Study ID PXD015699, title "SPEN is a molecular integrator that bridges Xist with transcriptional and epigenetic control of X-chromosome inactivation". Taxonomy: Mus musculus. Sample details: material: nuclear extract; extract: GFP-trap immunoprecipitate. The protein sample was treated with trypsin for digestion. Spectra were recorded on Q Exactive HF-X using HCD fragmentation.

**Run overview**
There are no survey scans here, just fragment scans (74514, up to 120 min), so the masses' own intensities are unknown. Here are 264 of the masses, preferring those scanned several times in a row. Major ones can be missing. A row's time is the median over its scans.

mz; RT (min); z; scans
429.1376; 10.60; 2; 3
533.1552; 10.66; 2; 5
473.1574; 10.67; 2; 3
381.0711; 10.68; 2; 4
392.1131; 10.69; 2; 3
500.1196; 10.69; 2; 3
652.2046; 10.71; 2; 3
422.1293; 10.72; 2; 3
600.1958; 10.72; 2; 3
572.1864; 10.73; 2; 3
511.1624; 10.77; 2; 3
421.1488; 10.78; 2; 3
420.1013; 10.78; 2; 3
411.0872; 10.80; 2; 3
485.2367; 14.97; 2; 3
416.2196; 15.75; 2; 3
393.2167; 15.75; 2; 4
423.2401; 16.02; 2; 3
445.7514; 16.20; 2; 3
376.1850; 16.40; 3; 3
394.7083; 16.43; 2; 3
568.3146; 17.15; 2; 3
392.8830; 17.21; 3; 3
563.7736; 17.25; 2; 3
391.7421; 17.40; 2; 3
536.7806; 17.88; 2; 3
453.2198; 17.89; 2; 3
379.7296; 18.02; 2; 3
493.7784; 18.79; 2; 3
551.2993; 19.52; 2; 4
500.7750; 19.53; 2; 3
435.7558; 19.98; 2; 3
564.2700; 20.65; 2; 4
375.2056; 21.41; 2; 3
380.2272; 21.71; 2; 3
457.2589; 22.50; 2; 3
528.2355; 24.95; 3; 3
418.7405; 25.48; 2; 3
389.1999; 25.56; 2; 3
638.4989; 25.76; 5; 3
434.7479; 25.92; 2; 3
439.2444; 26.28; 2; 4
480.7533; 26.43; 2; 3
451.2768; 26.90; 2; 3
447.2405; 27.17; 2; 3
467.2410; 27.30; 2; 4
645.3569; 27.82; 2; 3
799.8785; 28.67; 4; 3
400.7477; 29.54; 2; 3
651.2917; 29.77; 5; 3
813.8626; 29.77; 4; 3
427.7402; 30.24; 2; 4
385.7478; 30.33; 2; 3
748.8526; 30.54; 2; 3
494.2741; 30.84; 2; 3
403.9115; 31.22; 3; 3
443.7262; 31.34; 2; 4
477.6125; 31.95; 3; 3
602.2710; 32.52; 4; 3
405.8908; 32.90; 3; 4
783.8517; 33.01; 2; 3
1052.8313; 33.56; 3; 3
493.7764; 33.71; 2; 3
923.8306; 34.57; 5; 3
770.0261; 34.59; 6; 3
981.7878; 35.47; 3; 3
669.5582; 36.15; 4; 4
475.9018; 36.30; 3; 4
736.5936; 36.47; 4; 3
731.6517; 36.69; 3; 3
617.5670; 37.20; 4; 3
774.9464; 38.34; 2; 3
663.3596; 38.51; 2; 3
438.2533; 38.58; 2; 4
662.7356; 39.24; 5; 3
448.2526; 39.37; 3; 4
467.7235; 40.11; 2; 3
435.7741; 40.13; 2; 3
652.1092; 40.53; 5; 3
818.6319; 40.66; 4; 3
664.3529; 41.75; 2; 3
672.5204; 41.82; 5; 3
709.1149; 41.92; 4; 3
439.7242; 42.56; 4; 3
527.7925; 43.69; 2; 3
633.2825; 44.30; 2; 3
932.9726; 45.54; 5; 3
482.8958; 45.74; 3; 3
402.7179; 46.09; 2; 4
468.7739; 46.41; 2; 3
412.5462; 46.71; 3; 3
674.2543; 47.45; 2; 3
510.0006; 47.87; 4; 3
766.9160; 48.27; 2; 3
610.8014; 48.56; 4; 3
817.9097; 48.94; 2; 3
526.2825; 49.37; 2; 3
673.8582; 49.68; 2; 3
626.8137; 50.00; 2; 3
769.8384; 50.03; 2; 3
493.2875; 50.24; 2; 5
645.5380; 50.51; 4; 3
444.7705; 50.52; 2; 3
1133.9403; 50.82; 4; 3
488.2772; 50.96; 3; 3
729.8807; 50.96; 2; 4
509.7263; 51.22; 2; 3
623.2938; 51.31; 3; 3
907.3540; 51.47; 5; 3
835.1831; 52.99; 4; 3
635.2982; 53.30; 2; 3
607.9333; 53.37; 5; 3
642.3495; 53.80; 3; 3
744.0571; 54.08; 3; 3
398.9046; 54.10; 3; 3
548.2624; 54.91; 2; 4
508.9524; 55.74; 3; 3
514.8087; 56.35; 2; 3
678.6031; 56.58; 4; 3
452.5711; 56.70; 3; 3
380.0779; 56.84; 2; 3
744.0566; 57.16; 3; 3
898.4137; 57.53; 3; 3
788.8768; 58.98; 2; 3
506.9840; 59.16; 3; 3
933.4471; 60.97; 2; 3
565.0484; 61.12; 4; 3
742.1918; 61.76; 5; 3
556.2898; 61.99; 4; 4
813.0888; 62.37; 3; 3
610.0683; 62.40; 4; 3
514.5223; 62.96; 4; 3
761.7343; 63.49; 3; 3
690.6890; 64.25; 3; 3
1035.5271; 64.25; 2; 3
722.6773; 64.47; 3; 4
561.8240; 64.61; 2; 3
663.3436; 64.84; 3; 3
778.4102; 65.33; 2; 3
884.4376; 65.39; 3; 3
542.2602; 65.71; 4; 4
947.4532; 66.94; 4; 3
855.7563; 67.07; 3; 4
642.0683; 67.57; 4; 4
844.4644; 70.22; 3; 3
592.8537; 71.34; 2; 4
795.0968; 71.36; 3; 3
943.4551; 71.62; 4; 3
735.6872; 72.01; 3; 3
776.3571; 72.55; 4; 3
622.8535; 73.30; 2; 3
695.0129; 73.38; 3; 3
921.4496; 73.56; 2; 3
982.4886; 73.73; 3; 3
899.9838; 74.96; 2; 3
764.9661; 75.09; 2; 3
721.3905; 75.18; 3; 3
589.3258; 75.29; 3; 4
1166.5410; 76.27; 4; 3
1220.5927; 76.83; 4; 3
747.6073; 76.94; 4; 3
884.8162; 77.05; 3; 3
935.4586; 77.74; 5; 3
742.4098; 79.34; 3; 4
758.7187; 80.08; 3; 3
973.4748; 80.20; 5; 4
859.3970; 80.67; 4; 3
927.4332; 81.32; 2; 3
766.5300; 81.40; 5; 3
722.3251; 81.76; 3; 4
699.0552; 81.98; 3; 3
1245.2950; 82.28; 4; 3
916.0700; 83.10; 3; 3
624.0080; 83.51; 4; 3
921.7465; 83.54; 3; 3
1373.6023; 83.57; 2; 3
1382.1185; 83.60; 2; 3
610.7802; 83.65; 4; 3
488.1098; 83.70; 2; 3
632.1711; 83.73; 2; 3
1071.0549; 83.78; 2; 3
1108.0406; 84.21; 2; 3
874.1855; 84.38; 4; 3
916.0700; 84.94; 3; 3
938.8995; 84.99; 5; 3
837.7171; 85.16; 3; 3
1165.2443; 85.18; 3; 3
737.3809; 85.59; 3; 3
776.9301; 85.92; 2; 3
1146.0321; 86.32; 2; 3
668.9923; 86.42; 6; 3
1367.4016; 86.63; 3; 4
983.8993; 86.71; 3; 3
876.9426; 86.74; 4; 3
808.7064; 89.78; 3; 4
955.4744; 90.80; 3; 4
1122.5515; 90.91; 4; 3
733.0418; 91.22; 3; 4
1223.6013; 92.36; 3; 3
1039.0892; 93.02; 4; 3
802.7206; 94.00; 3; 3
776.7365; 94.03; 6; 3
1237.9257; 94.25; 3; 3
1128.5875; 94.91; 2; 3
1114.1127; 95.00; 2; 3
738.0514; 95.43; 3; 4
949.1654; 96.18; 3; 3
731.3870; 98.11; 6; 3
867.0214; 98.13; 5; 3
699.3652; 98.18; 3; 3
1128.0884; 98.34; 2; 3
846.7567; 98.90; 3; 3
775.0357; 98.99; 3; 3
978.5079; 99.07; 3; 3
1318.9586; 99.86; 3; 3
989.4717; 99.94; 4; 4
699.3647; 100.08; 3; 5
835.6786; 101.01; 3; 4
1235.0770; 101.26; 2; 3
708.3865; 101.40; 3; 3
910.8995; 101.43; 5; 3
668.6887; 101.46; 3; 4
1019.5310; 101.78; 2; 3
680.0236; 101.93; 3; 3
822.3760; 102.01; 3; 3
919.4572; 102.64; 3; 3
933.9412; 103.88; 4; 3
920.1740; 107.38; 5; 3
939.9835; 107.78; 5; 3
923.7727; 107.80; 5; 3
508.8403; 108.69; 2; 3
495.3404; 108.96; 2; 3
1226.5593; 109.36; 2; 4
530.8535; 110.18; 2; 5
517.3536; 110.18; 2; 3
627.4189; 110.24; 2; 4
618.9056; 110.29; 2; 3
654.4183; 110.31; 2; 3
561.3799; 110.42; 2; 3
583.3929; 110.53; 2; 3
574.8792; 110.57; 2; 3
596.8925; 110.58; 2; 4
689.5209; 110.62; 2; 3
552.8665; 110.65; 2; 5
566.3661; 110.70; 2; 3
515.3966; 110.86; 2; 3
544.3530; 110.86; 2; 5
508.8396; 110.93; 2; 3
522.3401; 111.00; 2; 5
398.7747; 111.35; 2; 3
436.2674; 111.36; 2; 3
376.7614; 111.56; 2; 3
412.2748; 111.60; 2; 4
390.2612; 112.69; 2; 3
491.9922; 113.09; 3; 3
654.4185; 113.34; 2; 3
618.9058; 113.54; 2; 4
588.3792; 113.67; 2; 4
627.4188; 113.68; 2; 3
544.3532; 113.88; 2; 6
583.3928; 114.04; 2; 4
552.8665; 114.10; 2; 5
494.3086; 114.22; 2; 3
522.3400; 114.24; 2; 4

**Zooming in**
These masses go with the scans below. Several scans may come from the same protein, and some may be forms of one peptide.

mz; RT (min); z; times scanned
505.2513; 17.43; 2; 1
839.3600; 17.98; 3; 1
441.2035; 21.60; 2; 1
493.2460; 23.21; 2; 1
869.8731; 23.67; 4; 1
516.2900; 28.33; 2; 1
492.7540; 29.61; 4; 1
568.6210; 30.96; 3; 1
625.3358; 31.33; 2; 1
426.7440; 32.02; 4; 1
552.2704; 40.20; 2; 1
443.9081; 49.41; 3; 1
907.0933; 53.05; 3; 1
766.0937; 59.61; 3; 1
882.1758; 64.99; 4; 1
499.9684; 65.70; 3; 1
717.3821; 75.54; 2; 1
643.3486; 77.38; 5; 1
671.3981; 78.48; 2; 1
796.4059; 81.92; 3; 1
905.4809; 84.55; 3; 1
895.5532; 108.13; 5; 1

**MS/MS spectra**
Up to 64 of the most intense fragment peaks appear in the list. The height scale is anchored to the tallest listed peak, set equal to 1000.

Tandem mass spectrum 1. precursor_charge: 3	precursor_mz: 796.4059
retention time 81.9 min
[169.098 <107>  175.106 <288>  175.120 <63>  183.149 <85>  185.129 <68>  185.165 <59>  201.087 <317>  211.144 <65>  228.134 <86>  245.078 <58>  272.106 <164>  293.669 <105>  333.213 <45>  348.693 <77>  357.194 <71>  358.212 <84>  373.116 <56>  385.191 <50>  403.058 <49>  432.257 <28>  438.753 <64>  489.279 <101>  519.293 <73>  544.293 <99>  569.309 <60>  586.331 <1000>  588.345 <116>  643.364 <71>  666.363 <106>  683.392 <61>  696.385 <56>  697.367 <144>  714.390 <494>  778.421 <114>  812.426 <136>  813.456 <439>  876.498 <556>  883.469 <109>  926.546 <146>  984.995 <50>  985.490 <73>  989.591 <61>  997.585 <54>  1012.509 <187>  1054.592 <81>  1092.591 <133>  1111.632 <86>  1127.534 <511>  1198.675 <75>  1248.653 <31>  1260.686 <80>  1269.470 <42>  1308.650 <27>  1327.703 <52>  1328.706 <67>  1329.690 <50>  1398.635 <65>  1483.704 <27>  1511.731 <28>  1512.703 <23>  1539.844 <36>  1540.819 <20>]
Labelled peaks: y3 +VSK = 333.213; y4 +W = 519.293; y5 +F = 666.363; y7 +PI = 876.498; y7^2 = 438.753; y8 +I = 989.591; y9 +C = 1092.591; y11 +PA = 1260.686; b6 = 683.392; b7 +E = 812.426; b8 +A = 883.469; b9 +E = 1012.509; b10 +D = 1127.534; b13 +PAC = 1398.635; b14 +I = 1511.731; PAC internal = 272.106; PIF internal = 358.212; PACI internal = 385.191; PIFW internal = 544.293; PIFWV internal = 643.364
Candidate: GLVRQEEAEDPACIPIFWVSK (prob. 0.99)
Protein: Serine/threonine-protein kinase PLK1 (Plk1, Q07832)

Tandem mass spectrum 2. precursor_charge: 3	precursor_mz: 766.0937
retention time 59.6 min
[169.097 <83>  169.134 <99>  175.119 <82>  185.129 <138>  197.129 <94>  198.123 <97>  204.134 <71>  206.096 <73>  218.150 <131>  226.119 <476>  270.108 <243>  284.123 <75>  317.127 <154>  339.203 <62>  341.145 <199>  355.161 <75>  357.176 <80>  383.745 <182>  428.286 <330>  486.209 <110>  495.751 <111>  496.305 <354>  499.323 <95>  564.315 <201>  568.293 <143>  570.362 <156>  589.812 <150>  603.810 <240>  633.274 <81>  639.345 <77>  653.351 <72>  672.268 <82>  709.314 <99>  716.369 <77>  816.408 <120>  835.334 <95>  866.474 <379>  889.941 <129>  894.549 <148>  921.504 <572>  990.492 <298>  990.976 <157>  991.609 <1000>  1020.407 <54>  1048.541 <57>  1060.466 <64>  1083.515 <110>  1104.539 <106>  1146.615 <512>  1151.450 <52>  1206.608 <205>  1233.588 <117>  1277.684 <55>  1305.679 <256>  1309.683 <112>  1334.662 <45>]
Labelled peaks: y2 +AK = 218.150; y4 +PL = 428.286; y5 +A = 499.323; y6 +A = 570.362; y8^2 +PV = 383.745; y10 +GA = 894.549; y11^2 +P = 496.305; b2 +AP = 169.097; b4 +AD = 355.161; b10 = 866.474; b13^2 +PGD = 568.293; b14 +A = 1206.608; b14^2 = 603.810; b15 +V = 1305.679; a15 = 1277.684; VP-CO internal = 169.134; LA internal = 185.129; VP internal = 197.129; PGA internal = 226.119; PGD internal = 270.108; PAD internal = 284.123; APVA internal = 339.203; PGDA internal = 341.145; ADLG internal = 357.176
Candidate: APADLGKGGVPGDAVPGAPVAAPLAK (prob. 0.99)
Protein: Serine/threonine-protein kinase PLK1 (Plk1, Q07832)

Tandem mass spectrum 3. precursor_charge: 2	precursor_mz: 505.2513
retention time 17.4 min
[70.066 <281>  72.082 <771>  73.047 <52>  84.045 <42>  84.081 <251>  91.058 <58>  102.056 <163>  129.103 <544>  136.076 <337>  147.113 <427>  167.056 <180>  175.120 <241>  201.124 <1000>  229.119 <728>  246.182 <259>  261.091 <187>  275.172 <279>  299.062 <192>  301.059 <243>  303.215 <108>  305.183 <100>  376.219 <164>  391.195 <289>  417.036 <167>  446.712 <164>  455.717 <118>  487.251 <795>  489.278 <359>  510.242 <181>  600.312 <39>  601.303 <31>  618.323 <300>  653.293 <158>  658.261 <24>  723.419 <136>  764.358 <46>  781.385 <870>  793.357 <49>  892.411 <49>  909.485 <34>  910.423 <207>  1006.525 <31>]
Labelled peaks: y1 +K = 147.113; y2 +R = 303.215; y4 +GE = 489.278; y5 +E = 618.323; y6 +Y = 781.385; y6^2 = 391.195; y7 +E = 910.423; y7^2 = 455.717; b2 +VE = 229.119; y1-H2O = 129.103; y5-H2O = 600.312; y6-NH3 = 764.358; y7-H2O = 892.411; y7-H2O^2 = 446.712; a2 = 201.124; imm. V = 72.082; imm. E-H2O = 84.045; imm. K-NH3 = 84.081; imm. E = 102.056; imm. Y = 136.076
Candidate: VEYEGERK (prob. 0.99)
Protein: Serine/threonine-protein kinase PLK1 (Plk1, Q07832)
Another precursor seems to contribute: RDTHPGEPEKPPR, charge 3, m/z 505.93; its peaks: y1 = 175.120; b4 = 510.242; y6 = 723.419; b7 = 793.357; y8 = 909.485

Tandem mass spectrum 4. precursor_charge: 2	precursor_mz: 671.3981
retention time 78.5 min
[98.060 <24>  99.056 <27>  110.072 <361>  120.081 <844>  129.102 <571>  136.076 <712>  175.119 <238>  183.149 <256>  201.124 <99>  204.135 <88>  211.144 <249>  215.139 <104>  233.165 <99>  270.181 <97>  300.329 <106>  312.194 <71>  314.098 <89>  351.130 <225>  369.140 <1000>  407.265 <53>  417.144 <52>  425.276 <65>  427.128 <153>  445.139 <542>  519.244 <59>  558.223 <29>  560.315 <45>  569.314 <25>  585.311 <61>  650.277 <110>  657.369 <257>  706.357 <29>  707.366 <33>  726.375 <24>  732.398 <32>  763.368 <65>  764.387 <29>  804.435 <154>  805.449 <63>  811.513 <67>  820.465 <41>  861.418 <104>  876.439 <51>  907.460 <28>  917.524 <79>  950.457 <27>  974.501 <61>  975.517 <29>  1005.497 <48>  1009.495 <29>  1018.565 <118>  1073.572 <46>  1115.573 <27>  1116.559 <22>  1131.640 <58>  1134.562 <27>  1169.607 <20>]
Labelled peaks: y1 +R = 175.119; y5 = 560.315; y6 +P = 657.369; y7 +F = 804.435; y8 +L = 917.524; y9 +T = 1018.565; y10 +L = 1131.640; b2 +LP = 211.144; b4 +LT = 425.276; b4-H2O = 407.265; a2 = 183.149; PLT internal = 312.194; imm. F = 120.081
Candidate: LPLTLFPSANLR (prob. 0.99)
Protein: Four and a half LIM domains protein 1 (Fhl1, A2AEY2)
Another precursor seems to contribute: GLVVIWDLQGSR, charge 2, m/z 671.88; its peaks: b3 = 270.181; y7 = 861.418; y8 = 974.501; y9 = 1073.572

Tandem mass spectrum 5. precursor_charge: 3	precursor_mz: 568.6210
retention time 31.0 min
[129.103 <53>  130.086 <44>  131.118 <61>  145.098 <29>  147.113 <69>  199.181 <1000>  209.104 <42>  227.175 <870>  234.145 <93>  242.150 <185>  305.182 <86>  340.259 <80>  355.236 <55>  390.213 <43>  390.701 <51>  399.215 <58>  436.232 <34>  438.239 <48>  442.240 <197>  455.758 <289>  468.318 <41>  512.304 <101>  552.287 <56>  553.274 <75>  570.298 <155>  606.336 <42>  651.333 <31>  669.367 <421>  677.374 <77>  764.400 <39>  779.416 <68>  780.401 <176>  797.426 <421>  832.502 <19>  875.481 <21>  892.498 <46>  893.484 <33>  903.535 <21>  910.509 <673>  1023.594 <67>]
Labelled peaks: no ion series assigned
Candidate: no confident match

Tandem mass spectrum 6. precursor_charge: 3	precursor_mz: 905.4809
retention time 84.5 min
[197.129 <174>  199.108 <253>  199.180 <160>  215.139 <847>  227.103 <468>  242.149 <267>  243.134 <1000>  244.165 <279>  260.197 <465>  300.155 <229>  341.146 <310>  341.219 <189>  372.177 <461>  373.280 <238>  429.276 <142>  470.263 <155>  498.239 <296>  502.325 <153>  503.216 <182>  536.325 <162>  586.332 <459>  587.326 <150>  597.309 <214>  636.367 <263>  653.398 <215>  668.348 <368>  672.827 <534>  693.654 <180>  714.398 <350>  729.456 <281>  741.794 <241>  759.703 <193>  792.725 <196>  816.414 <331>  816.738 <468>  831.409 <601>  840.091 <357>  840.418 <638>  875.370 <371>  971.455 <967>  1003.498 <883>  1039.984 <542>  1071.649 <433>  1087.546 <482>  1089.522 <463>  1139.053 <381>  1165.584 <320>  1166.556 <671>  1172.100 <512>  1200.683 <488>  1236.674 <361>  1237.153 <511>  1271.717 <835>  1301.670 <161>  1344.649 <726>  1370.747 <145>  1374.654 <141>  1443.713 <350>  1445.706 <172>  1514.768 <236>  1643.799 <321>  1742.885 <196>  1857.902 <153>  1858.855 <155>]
Labelled peaks: y2 +LK = 260.197; y3 +L = 373.280; y4 +E = 502.325; y6 +NI = 729.456; y7^2 +K = 429.276; y9 +VD = 1071.649; y9^2 = 536.325; y10 +E = 1200.683; y11 +A = 1271.717; y11^2 = 636.367; y21^2 = 1236.674; b2 +LE = 243.134; b3 +E = 372.177; b4 +M = 503.216; b9 = 1087.546; b11 +QE = 1344.649; b11^2 = 672.827; b12 +V = 1443.713; b13 +A = 1514.768; b14 +E = 1643.799; b15 +V = 1742.885; b16 +D = 1857.902; a2 = 215.139; EVA internal = 300.155; NIEL internal = 470.263
Candidate: LEEMVTRLDQEVAEVDKNIELLK (prob. 0.99)
Protein: Tumor susceptibility gene 101 protein (Tsg101, Q61187)

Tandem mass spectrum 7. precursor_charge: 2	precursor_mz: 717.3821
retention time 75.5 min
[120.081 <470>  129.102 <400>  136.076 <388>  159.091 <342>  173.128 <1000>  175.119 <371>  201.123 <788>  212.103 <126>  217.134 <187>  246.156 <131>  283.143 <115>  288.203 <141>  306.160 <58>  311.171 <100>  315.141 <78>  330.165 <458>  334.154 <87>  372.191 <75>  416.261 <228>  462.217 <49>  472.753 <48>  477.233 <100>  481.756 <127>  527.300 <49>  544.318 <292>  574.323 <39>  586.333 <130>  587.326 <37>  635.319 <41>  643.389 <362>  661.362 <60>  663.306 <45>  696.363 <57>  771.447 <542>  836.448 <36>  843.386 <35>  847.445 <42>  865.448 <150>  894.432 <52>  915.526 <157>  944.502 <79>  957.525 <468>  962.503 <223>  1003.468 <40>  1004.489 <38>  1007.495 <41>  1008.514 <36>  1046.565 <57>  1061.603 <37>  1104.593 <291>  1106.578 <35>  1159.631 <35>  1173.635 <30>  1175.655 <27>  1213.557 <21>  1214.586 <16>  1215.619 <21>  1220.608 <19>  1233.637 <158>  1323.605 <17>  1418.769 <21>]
Labelled peaks: y1 +R = 175.119; y2 +A = 246.156; y4 +GL = 416.261; y5 +Q = 544.318; y6 +V = 643.389; y7 +Q = 771.447; y8 +W = 957.525; y9 +F = 1104.593; y10 +E = 1233.637; b2 +SL = 201.123; b3 +E = 330.165; b4 +F = 477.233; b5 +W = 663.306; y10-H2O = 1215.619; a2 = 173.128; a5 = 635.319; FW-CO internal = 306.160; FW internal = 334.154; FWQ internal = 462.217; imm. F = 120.081; imm. W = 159.091
Candidate: SLEFWQVQGLAR (prob. 0.99)
Protein: Regulator of telomere elongation helicase 1 (Rtel1, Q0VGM9)

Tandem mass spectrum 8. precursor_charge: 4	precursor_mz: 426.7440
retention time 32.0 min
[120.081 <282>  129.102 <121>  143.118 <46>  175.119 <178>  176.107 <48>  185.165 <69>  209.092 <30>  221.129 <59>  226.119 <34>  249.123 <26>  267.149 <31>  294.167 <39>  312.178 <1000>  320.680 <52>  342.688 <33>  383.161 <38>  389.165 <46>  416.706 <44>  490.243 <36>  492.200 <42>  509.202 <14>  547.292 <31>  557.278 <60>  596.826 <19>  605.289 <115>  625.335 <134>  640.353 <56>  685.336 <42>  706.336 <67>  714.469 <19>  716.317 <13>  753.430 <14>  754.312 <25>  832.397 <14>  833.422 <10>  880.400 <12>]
Labelled peaks: y1 +R = 175.119; y5 = 640.353; y5^2 = 320.680; y6 +L = 753.430; y9^2 +ENP = 547.292; y10^2 +V = 596.826; y11^2 +G = 625.335; a2 = 185.165
Candidate: VLNKGVENPLPDRPR (prob. 0.90)
Protein: Serine/threonine-protein kinase PLK1 (Plk1, Q07832)

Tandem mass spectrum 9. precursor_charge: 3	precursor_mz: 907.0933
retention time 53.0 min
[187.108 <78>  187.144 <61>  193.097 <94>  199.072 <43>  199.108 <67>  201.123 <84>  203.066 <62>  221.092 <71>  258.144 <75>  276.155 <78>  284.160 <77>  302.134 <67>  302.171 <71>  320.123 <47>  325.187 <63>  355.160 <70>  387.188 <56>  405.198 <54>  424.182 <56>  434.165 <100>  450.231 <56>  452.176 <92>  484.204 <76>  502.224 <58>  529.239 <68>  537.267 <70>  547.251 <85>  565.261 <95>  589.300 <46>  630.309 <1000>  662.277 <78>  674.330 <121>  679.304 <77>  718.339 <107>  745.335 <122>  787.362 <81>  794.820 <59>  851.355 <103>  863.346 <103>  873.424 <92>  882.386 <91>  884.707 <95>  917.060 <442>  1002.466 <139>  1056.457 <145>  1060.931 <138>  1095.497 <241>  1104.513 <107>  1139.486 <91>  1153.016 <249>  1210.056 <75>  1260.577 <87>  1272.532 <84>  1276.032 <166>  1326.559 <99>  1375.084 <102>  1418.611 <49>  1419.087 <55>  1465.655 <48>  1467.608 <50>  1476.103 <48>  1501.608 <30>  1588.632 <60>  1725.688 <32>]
Labelled peaks: y4 = 450.231; y5 +D = 565.261; y12^2 = 674.330; y16^2 = 873.424; y18^2 +EE = 1002.466; y20^2 +GE = 1095.497; y21^2 +D = 1153.016; b2 +SL = 201.123; b3 +T = 302.171; y5-H2O = 547.251; b3-H2O = 284.160
Candidate: SLTLDGEEENGQVPLREASEDTSSR (prob. 0.90)
Protein: Eukaryotic translation initiation factor 2D (Eif2d, Q61211)

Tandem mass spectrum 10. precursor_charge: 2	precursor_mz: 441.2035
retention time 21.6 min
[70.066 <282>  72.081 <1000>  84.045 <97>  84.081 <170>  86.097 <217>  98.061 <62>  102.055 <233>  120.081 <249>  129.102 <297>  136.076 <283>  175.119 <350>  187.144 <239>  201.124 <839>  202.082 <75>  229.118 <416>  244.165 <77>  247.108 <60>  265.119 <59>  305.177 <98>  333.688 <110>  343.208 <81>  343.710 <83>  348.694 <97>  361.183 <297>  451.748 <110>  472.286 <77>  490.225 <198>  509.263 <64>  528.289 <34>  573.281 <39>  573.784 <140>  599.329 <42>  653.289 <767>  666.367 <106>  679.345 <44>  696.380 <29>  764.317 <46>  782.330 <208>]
Against scan 3, this peptide measures about 128.10 Da lighter. Recurring here: that scan's b2. Shifted by that mass: that scan's y2 to 175.119 (y1 here), y4 to 361.183 (y3 here), y5 to 490.225 (y4 here), y6 to 653.289 (y5 here), y7 to 782.330 (y6 here).
Labelled peaks: y1 +R = 175.119; y3 +GE = 361.183; y4 +E = 490.225; y5 +Y = 653.289; y6 +E = 782.330; b2 +VE = 229.118; y6-H2O = 764.317; a2 = 201.124; imm. V = 72.081; imm. E-H2O = 84.045; imm. E = 102.055; imm. Y = 136.076
Candidate: VEYEGER (prob. 0.99)
Protein: Serine/threonine-protein kinase PLK1 (Plk1, Q07832)

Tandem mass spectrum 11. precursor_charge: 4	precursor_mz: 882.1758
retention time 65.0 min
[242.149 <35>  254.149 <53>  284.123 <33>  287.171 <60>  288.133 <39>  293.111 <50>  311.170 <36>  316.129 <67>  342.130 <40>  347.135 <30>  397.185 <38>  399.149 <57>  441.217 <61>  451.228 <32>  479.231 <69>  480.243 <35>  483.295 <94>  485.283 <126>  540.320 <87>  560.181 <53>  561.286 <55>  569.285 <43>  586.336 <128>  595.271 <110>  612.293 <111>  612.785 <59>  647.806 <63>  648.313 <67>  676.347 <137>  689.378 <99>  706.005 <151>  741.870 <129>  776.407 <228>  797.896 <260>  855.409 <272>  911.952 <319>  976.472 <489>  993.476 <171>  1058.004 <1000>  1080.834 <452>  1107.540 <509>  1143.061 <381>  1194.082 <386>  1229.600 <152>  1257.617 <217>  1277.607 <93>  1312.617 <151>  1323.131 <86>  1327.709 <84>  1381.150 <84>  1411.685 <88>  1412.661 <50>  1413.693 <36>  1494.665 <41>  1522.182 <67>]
Labelled peaks: y3 +FER = 451.228; y9^2 = 561.286; y13^2 = 797.896; y14^2 +D = 855.409; y15^2 +L = 911.952; y16^2 +E = 976.472; y17^2 +Y = 1058.004; y18^2 +V = 1107.540; y19^2 +A = 1143.061; y22^2 +GAT = 1257.617; y23^2 +M = 1323.131; y27^2 = 1522.182; b3 +SAK = 287.171; b5 +PV = 483.295; b5^2 = 242.149; b6 +G = 540.320; b9^2 +PED = 441.217; b14 = 1312.617; b15 +V = 1411.685; b13-H2O^2 = 612.293; b13-NH3^2 = 612.785; b14-H2O^2 = 647.806; b14-NH3^2 = 648.313; PVG internal = 254.149; GPE internal = 284.123; YE internal = 293.111; PED internal = 342.130; GPED internal = 399.149; PVGPE internal = 480.243; PVGPED internal = 595.271
Candidate: SAKPVGPEDMGATAVYELDTEKDRDAQSIFER (prob. 0.90)
Protein: Ring finger protein 113A1 (Rnf113a1, Q8R3P8)

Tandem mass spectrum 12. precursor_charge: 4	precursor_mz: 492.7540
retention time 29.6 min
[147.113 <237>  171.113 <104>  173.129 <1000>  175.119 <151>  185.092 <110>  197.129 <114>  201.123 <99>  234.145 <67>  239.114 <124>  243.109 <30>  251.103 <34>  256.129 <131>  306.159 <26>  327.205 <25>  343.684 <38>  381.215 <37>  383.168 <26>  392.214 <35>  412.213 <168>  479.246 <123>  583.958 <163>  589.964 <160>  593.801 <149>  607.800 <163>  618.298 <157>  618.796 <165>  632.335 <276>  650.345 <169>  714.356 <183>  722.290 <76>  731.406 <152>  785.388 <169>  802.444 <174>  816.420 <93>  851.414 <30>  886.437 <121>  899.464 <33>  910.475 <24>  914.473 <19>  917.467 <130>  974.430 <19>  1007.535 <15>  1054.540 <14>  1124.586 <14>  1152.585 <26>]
Labelled peaks: y1 +K = 147.113; y2 +S = 234.145; y4 +GT = 392.214; y5 +S = 479.246; y8 +SLH = 816.420; y9 +T = 917.467; y16^3 = 589.964; b2 +SL = 201.123; b8 = 914.473; b10 +HT = 1152.585; y9-H2O = 899.464; a2 = 173.129; a10 = 1124.586; HSGT internal = 383.168; PDRTPF internal = 714.356
Candidate: SLPDRTPFHTSLHSGTSK (prob. 0.90)
Protein: Dematin (Dmtn, Q9WV69)

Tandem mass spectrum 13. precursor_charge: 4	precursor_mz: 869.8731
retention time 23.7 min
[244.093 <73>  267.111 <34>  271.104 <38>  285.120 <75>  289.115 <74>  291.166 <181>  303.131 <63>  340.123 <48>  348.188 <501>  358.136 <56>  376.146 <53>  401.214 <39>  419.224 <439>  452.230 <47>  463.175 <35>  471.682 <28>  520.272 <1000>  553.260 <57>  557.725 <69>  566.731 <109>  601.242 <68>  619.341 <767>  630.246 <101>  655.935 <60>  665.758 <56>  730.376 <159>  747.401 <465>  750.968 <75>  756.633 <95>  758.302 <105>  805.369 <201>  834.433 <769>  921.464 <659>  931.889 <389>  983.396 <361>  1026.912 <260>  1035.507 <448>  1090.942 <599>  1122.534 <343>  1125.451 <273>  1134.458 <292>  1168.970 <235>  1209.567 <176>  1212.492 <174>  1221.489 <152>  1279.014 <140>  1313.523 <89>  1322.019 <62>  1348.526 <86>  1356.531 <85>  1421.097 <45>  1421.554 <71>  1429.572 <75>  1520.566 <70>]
Labelled peaks: y3 +SGK = 291.166; y4 +G = 348.188; y5 +A = 419.224; y6 +T = 520.272; y7 +V = 619.341; y8 +Q = 747.401; y9 +S = 834.433; y10 +S = 921.464; y11 +N = 1035.507; y12 +S = 1122.534; y13 +S = 1209.567; b7 = 630.246; b8 +Q = 758.302; b12^2 = 566.731; b14 +SE = 1348.526; b16 +GD = 1520.566; b19^2 +RSV = 931.889; b20^2 +C = 983.396; b20^3 = 655.935; b21^2 +S = 1026.912; b22^2 +Q = 1090.942; b23^2 +S = 1134.458; b25^2 +SS = 1221.489; b27^2 +NS = 1322.019; b29^2 +SQ = 1429.572; y5-H2O = 401.214; y8-NH3 = 730.376; y10-H2O^2 = 452.230; y12-NH3^2 = 553.260; b3-H2O = 244.093; b10-H2O^2 = 471.682; b12-H2O^2 = 557.725; b13-H2O^2 = 601.242; b14-H2O^2 = 665.758; b23-H2O^2 = 1125.451; b24-H2O^2 = 1168.970; b25-H2O^2 = 1212.492; b27-NH3^2 = 1313.523; b28-H2O^2 = 1356.531; SSN-H2O internal = 271.104; SQS-H2O internal = 285.120; SSN internal = 289.115; SQS internal = 303.131; SSSN internal = 376.146
Candidate: SSSSGSHQDSATSEGDRSVCSQSSSNSSQVTAGSGK (prob. 0.99)
Protein: CDKN2A-interacting protein (Cdkn2aip, Q8BI72)

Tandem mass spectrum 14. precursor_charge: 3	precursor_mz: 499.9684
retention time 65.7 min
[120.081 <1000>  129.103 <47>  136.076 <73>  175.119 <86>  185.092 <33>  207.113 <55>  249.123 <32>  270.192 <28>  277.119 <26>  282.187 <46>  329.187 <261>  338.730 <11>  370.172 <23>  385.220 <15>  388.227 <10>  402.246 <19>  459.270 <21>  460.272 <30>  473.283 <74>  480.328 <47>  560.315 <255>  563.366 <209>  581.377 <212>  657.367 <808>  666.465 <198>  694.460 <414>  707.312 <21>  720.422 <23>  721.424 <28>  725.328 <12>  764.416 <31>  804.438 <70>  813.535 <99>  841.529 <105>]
Compared with scan 4, this peptide measures about 156.10 Da heavier. Shared peaks include that scan's y1, y5, y6 and y7. Shifted by that mass: scan 4's b4 to 581.377 (b5 here).
Labelled peaks: y1 +R = 175.119; y3 +NL = 402.246; y4 +A = 473.283; y5 +S = 560.315; y6 +P = 657.367; y6^2 = 329.187; y7 +F = 804.438; b2 +RL = 270.192; b4 +PL = 480.328; b5 +T = 581.377; b6 +L = 694.460; b7 +F = 841.529; y3-NH3 = 385.220; b5-H2O = 563.366; b5-H2O^2 = 282.187; b6-H2O^2 = 338.730; a6 = 666.465; a7 = 813.535; PS internal = 185.092; PSAN internal = 370.172; imm. F = 120.081
Candidate: RLPLTLFPSANLR (prob. 0.99)
Protein: Four and a half LIM domains protein 1 (Fhl1, A2AEY2)

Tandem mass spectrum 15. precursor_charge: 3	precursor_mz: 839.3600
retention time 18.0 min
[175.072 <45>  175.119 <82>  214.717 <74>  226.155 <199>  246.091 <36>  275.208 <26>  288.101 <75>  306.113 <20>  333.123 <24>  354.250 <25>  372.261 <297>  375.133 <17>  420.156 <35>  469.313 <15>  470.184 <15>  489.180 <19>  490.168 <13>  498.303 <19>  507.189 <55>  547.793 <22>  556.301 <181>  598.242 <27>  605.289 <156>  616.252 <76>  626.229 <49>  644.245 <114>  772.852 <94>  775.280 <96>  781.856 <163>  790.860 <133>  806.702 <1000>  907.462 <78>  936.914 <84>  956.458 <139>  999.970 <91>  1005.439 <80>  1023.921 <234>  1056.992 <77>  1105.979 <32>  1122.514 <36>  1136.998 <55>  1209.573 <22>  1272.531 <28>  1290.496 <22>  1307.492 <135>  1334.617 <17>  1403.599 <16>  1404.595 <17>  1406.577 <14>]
Labelled peaks: y2 +KK = 275.208; y3 +P = 372.261; y10 = 1209.573; y10^2 = 605.289; y16^2 = 936.914; y17^2 +H = 1005.439; y19^2 +NS = 1105.979; b2 +SS = 175.072; b3 +M = 306.113; b4 +N = 420.156; b5 +S = 507.189; b6 +H = 644.245; b7 +M = 775.280; b12 = 1307.492; y3-H2O = 354.250; y5-H3PO4 = 498.303; y10-H3PO4^2 = 556.301; y17-H3PO4^2 = 956.458; y18-H3PO4^2 = 999.970; y19-H3PO4^2 = 1056.992; y20-H3PO4^2 = 1122.514; b3-H2O = 288.101; b5-H2O = 489.180; b5-NH3 = 490.168; b6-H2O = 626.229; b12-NH3 = 1290.496; b19-H3PO4^2 = 1023.921; a6 = 616.252; parent-H3PO4^3 = 806.702; PK internal = 226.155; MN internal = 246.091; SMN internal = 333.123; MNSH internal = 470.184
Candidate: SSMNSHMTQSTDNRQQSGS(+79.97)PKK (prob. 0.85) / something else (prob. 0.15)
Protein: CDKN2A-interacting protein (Cdkn2aip, Q8BI72)

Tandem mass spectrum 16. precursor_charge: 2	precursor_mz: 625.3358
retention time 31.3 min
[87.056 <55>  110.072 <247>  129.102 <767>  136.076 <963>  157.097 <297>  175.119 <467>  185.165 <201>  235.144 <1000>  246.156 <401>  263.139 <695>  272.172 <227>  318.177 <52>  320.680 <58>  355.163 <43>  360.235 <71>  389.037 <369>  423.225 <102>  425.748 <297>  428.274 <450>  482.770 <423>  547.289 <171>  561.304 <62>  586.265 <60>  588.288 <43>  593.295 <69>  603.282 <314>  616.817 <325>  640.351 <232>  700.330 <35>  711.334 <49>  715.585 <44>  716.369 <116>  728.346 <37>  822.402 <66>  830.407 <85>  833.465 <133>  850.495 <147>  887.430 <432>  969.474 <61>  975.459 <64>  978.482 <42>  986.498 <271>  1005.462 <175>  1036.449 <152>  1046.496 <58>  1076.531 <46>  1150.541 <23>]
Against scan 8, the neutral mass is about 454.29 Da lighter. Recurring here: scan 8's y1, y5, y5^2 and y9^2.
Labelled peaks: y1 +R = 175.119; y2 +P = 272.172; y3 +R = 428.274; y5 +PD = 640.351; y5^2 = 320.680; y7 +PL = 850.495; y7^2 = 425.748; y8^2 +N = 482.770; y9^2 +E = 547.289; b2 +GV = 157.097; b8 = 822.402; y7-NH3 = 833.465; b6-NH3 = 593.295; a2 = 129.102; parent-NH3^2 = 616.817; PLPD internal = 423.225; imm. N = 87.056
Candidate: GVENPLPDRPR (prob. 0.99)
Protein: Serine/threonine-protein kinase PLK1 (Plk1, Q07832)
Another precursor seems to contribute: VYVGNLGNNGNK, charge 2, m/z 624.82; its peaks: b2 = 263.139; y3 = 318.177; y6 = 603.282; y7 = 716.369; y8 = 830.407; y9 = 887.430; y10 = 986.498

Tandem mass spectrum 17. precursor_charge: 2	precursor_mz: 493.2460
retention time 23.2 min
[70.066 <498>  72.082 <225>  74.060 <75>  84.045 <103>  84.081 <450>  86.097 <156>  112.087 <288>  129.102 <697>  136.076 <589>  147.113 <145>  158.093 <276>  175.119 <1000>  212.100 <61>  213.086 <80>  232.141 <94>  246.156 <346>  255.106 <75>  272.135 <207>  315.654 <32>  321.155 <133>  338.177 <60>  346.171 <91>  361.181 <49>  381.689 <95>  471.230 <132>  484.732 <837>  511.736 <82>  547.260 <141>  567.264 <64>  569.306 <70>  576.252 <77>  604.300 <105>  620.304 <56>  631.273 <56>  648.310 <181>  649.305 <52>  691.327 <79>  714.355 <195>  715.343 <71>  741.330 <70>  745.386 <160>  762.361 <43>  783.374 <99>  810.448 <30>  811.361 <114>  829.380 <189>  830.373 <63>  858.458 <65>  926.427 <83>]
Labelled peaks: y1 +R = 175.119; y2 +Y = 338.177; y5 +FQT = 714.355; y6 +D = 829.380; b2 +RD = 272.135; b4 +FQ = 547.260; b5 +T = 648.310; b6 +Y = 811.361; y1-NH3 = 158.093; y2-NH3 = 321.155; b2-NH3 = 255.106; b5-NH3 = 631.273; b5-H2O^2 = 315.654; a6 = 783.374; parent-NH3^2 = 484.732; imm. T = 74.060; imm. Q-NH3 = 84.045; imm. R-NH3 = 112.087; imm. Y = 136.076
Candidate: RDFQTYR (prob. 0.99)
Protein: Serine/threonine-protein kinase PLK1 (Plk1, Q07832)

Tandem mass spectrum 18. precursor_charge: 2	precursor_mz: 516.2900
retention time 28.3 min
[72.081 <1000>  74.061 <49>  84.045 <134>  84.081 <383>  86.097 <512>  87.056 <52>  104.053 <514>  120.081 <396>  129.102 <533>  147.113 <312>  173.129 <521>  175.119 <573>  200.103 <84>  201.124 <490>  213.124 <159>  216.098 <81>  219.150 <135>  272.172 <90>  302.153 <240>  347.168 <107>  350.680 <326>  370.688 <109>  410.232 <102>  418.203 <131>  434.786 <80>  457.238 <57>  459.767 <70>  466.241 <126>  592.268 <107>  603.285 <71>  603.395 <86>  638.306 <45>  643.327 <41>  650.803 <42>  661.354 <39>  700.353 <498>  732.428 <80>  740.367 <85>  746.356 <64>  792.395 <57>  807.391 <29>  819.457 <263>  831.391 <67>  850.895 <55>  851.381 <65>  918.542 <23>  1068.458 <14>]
Labelled peaks: y1 +K = 147.113; y6 = 732.428; y7 +S = 819.457; y7^2 = 410.232; y8^2 +V = 459.767; b2 +(+42.01)-AV = 213.124; y1-H2O = 129.102; imm. V = 72.081; imm. E-H2O = 84.045; imm. K-NH3 = 84.081; imm. L/I = 86.097
Candidate: (+42.01)-AVSESQLKK (prob. 0.60) / something else (prob. 0.40)
Protein: Tumor susceptibility gene 101 protein (Tsg101, Q61187), if the peptide is right

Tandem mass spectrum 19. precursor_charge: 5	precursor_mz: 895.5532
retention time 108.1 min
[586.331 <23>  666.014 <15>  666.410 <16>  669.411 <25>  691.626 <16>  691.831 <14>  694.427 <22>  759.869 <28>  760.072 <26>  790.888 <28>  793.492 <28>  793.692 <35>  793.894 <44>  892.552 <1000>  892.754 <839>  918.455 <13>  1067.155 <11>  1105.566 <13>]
Labelled peaks: no ion series assigned
Candidate: unknown

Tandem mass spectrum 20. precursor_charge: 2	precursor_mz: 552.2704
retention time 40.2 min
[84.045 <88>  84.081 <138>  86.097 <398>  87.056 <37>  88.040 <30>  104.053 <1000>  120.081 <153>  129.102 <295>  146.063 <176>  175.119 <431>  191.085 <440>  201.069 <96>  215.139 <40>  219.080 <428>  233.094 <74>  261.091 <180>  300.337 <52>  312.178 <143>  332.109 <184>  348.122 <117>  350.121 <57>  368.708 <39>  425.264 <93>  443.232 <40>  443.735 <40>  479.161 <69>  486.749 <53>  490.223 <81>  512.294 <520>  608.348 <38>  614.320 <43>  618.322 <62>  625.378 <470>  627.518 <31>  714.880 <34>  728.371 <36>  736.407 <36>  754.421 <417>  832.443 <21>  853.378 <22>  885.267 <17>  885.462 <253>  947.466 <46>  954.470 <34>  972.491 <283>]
Labelled peaks: y1 +R = 175.119; y2 +H = 312.178; y3 +I = 425.264; y4 +S = 512.294; y5 +I = 625.378; y6 +E = 754.421; y7 +M = 885.462; y7^2 = 443.232; y8 +S = 972.491; y8^2 = 486.749; b2 +MS = 219.080; b3 +M = 350.121; b4 +E = 479.161; y5-NH3 = 608.348; y6-H2O = 736.407; y6-H2O^2 = 368.708; b2-H2O = 201.069; b3-H2O = 332.109; a2 = 191.085; ME-CO internal = 233.094; ME internal = 261.091; SME internal = 348.122; imm. E-H2O = 84.045; imm. L/I = 86.097; imm. M = 104.053; y7^2 M+1 = 443.735
Candidate: MSMEISIHR (prob. 0.99)
Protein: Serine/threonine-protein kinase PLK1 (Plk1, Q07832)

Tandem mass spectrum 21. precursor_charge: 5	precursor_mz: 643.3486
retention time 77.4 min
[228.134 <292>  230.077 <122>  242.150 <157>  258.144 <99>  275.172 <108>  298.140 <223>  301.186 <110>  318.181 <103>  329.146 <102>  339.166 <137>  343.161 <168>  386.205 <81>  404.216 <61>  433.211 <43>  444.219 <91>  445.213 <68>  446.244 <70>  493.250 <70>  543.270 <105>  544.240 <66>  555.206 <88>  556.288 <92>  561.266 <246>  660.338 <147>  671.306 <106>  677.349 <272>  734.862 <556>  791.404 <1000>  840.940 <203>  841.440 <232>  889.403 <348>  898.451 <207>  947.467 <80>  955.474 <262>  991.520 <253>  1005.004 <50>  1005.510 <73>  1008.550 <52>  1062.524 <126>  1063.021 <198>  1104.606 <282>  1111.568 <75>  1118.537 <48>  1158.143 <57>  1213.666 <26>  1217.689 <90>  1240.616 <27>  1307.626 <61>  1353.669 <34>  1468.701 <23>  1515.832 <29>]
Labelled peaks: y3 +PGK = 301.186; y8 = 991.520; y9 +L = 1104.606; y10 +L = 1217.689; y13 +GQL = 1515.832; y20^2 = 1158.143; b5 = 543.270; b8 +QVQ = 898.451; b9 +G = 955.474; y21-NH3^2 = 1213.666; b3-H2O = 298.140; b15-NH3^2 = 840.940; NQIH internal = 493.250; b15-NH3^2 M+1 = 841.440
Candidate: DSLQVQVQGNQIHHLGQLLLEEYRLPGK (prob. 0.90)
Protein: Eukaryotic translation initiation factor 2D (Eif2d, Q61211)
Another precursor seems to contribute: FAVQDVNDVLDLEWDRHLEQK, charge 4, m/z 643.07; its peaks: y2 = 275.172; b3 = 318.181; y3 = 404.216; b5 = 561.266; b6 = 660.338; b8 = 889.403; y8 = 1111.568

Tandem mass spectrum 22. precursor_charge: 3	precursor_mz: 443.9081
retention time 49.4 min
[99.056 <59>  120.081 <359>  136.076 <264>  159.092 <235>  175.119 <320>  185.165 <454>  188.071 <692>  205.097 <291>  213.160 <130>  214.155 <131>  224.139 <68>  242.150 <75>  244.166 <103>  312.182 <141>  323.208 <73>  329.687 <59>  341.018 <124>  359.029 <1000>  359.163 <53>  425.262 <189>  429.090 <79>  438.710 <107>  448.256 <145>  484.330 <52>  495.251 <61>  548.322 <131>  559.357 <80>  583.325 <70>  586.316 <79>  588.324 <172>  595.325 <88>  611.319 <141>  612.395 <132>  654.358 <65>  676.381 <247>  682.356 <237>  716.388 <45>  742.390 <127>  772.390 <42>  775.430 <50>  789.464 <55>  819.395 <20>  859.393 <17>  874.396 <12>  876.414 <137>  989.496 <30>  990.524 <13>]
Labelled peaks: y1 +R = 175.119; y2 +H = 312.182; y3 +L = 425.262; y4 +Y = 588.324; y5 +Q = 716.388; y6 +C = 819.395; y7 +G = 876.414; y7^2 = 438.710; y8 +L = 989.496; y8^2 = 495.251; b2 +QI = 242.150; b7 = 742.390; y7-NH3 = 859.393; b2-H2O = 224.139; b3-H2O = 323.208; a2 = 214.155; imm. Y = 136.076
Candidate: QIVLGCQYLHR (prob. 0.99)
Protein: Serine/threonine-protein kinase PLK1 (Plk1, Q07832)

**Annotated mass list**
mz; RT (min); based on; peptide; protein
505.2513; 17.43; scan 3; VEYEGERK; Plk1
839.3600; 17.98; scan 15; SSMNSHMTQSTDNRQQSGS(+79.97)PKK; Cdkn2aip
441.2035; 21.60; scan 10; VEYEGER; Plk1
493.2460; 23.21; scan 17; RDFQTYR; Plk1
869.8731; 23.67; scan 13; SSSSGSHQDSATSEGDRSVCSQSSSNSSQVTAGSGK; Cdkn2aip
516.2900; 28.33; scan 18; (+42.01)-AVSESQLKK (uncertain); Tsg101, if the peptide is right
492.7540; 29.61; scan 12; SLPDRTPFHTSLHSGTSK; Dmtn
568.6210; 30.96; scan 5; unknown; -
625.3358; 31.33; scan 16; GVENPLPDRPR; Plk1
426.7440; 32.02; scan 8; VLNKGVENPLPDRPR; Plk1
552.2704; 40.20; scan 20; MSMEISIHR; Plk1
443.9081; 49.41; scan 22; QIVLGCQYLHR; Plk1
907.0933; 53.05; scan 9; SLTLDGEEENGQVPLREASEDTSSR; Eif2d
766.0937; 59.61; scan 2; APADLGKGGVPGDAVPGAPVAAPLAK; Plk1
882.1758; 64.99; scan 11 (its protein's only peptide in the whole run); SAKPVGPEDMGATAVYELDTEKDRDAQSIFER; Rnf113a1 (rests on one peptide)
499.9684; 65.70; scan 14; RLPLTLFPSANLR; Fhl1
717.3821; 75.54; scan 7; SLEFWQVQGLAR; Rtel1
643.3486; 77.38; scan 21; DSLQVQVQGNQIHHLGQLLLEEYRLPGK; Eif2d
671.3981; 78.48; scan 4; LPLTLFPSANLR; Fhl1
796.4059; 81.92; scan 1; GLVRQEEAEDPACIPIFWVSK; Plk1
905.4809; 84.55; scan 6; LEEMVTRLDQEVAEVDKNIELLK; Tsg101
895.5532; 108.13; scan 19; unknown; -

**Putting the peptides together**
- Scans 1, 2, 3, 8, 10, 16, 17, 20 and 22: 9 peptides of Serine/threonine-protein kinase PLK1 (Plk1, Q07832). These scans cover residues 13-38, 98-106, 159-169, 201-208, 342-356, 393-413 and 557-563 of its 603 residues.
- Scans 4 and 14: 2 peptides of Four and a half LIM domains protein 1 (Fhl1, A2AEY2). These scans cover residues 254-266 of its 323 residues.
- Scans 9 and 21: 2 peptides of Eukaryotic translation initiation factor 2D (Eif2d, Q61211). These scans cover residues 211-235 and 529-556 of its 570 residues.
- Scans 13 and 15: 2 peptides of CDKN2A-interacting protein (Cdkn2aip, Q8BI72). These scans cover residues 187-222 and 244-265 of its 563 residues.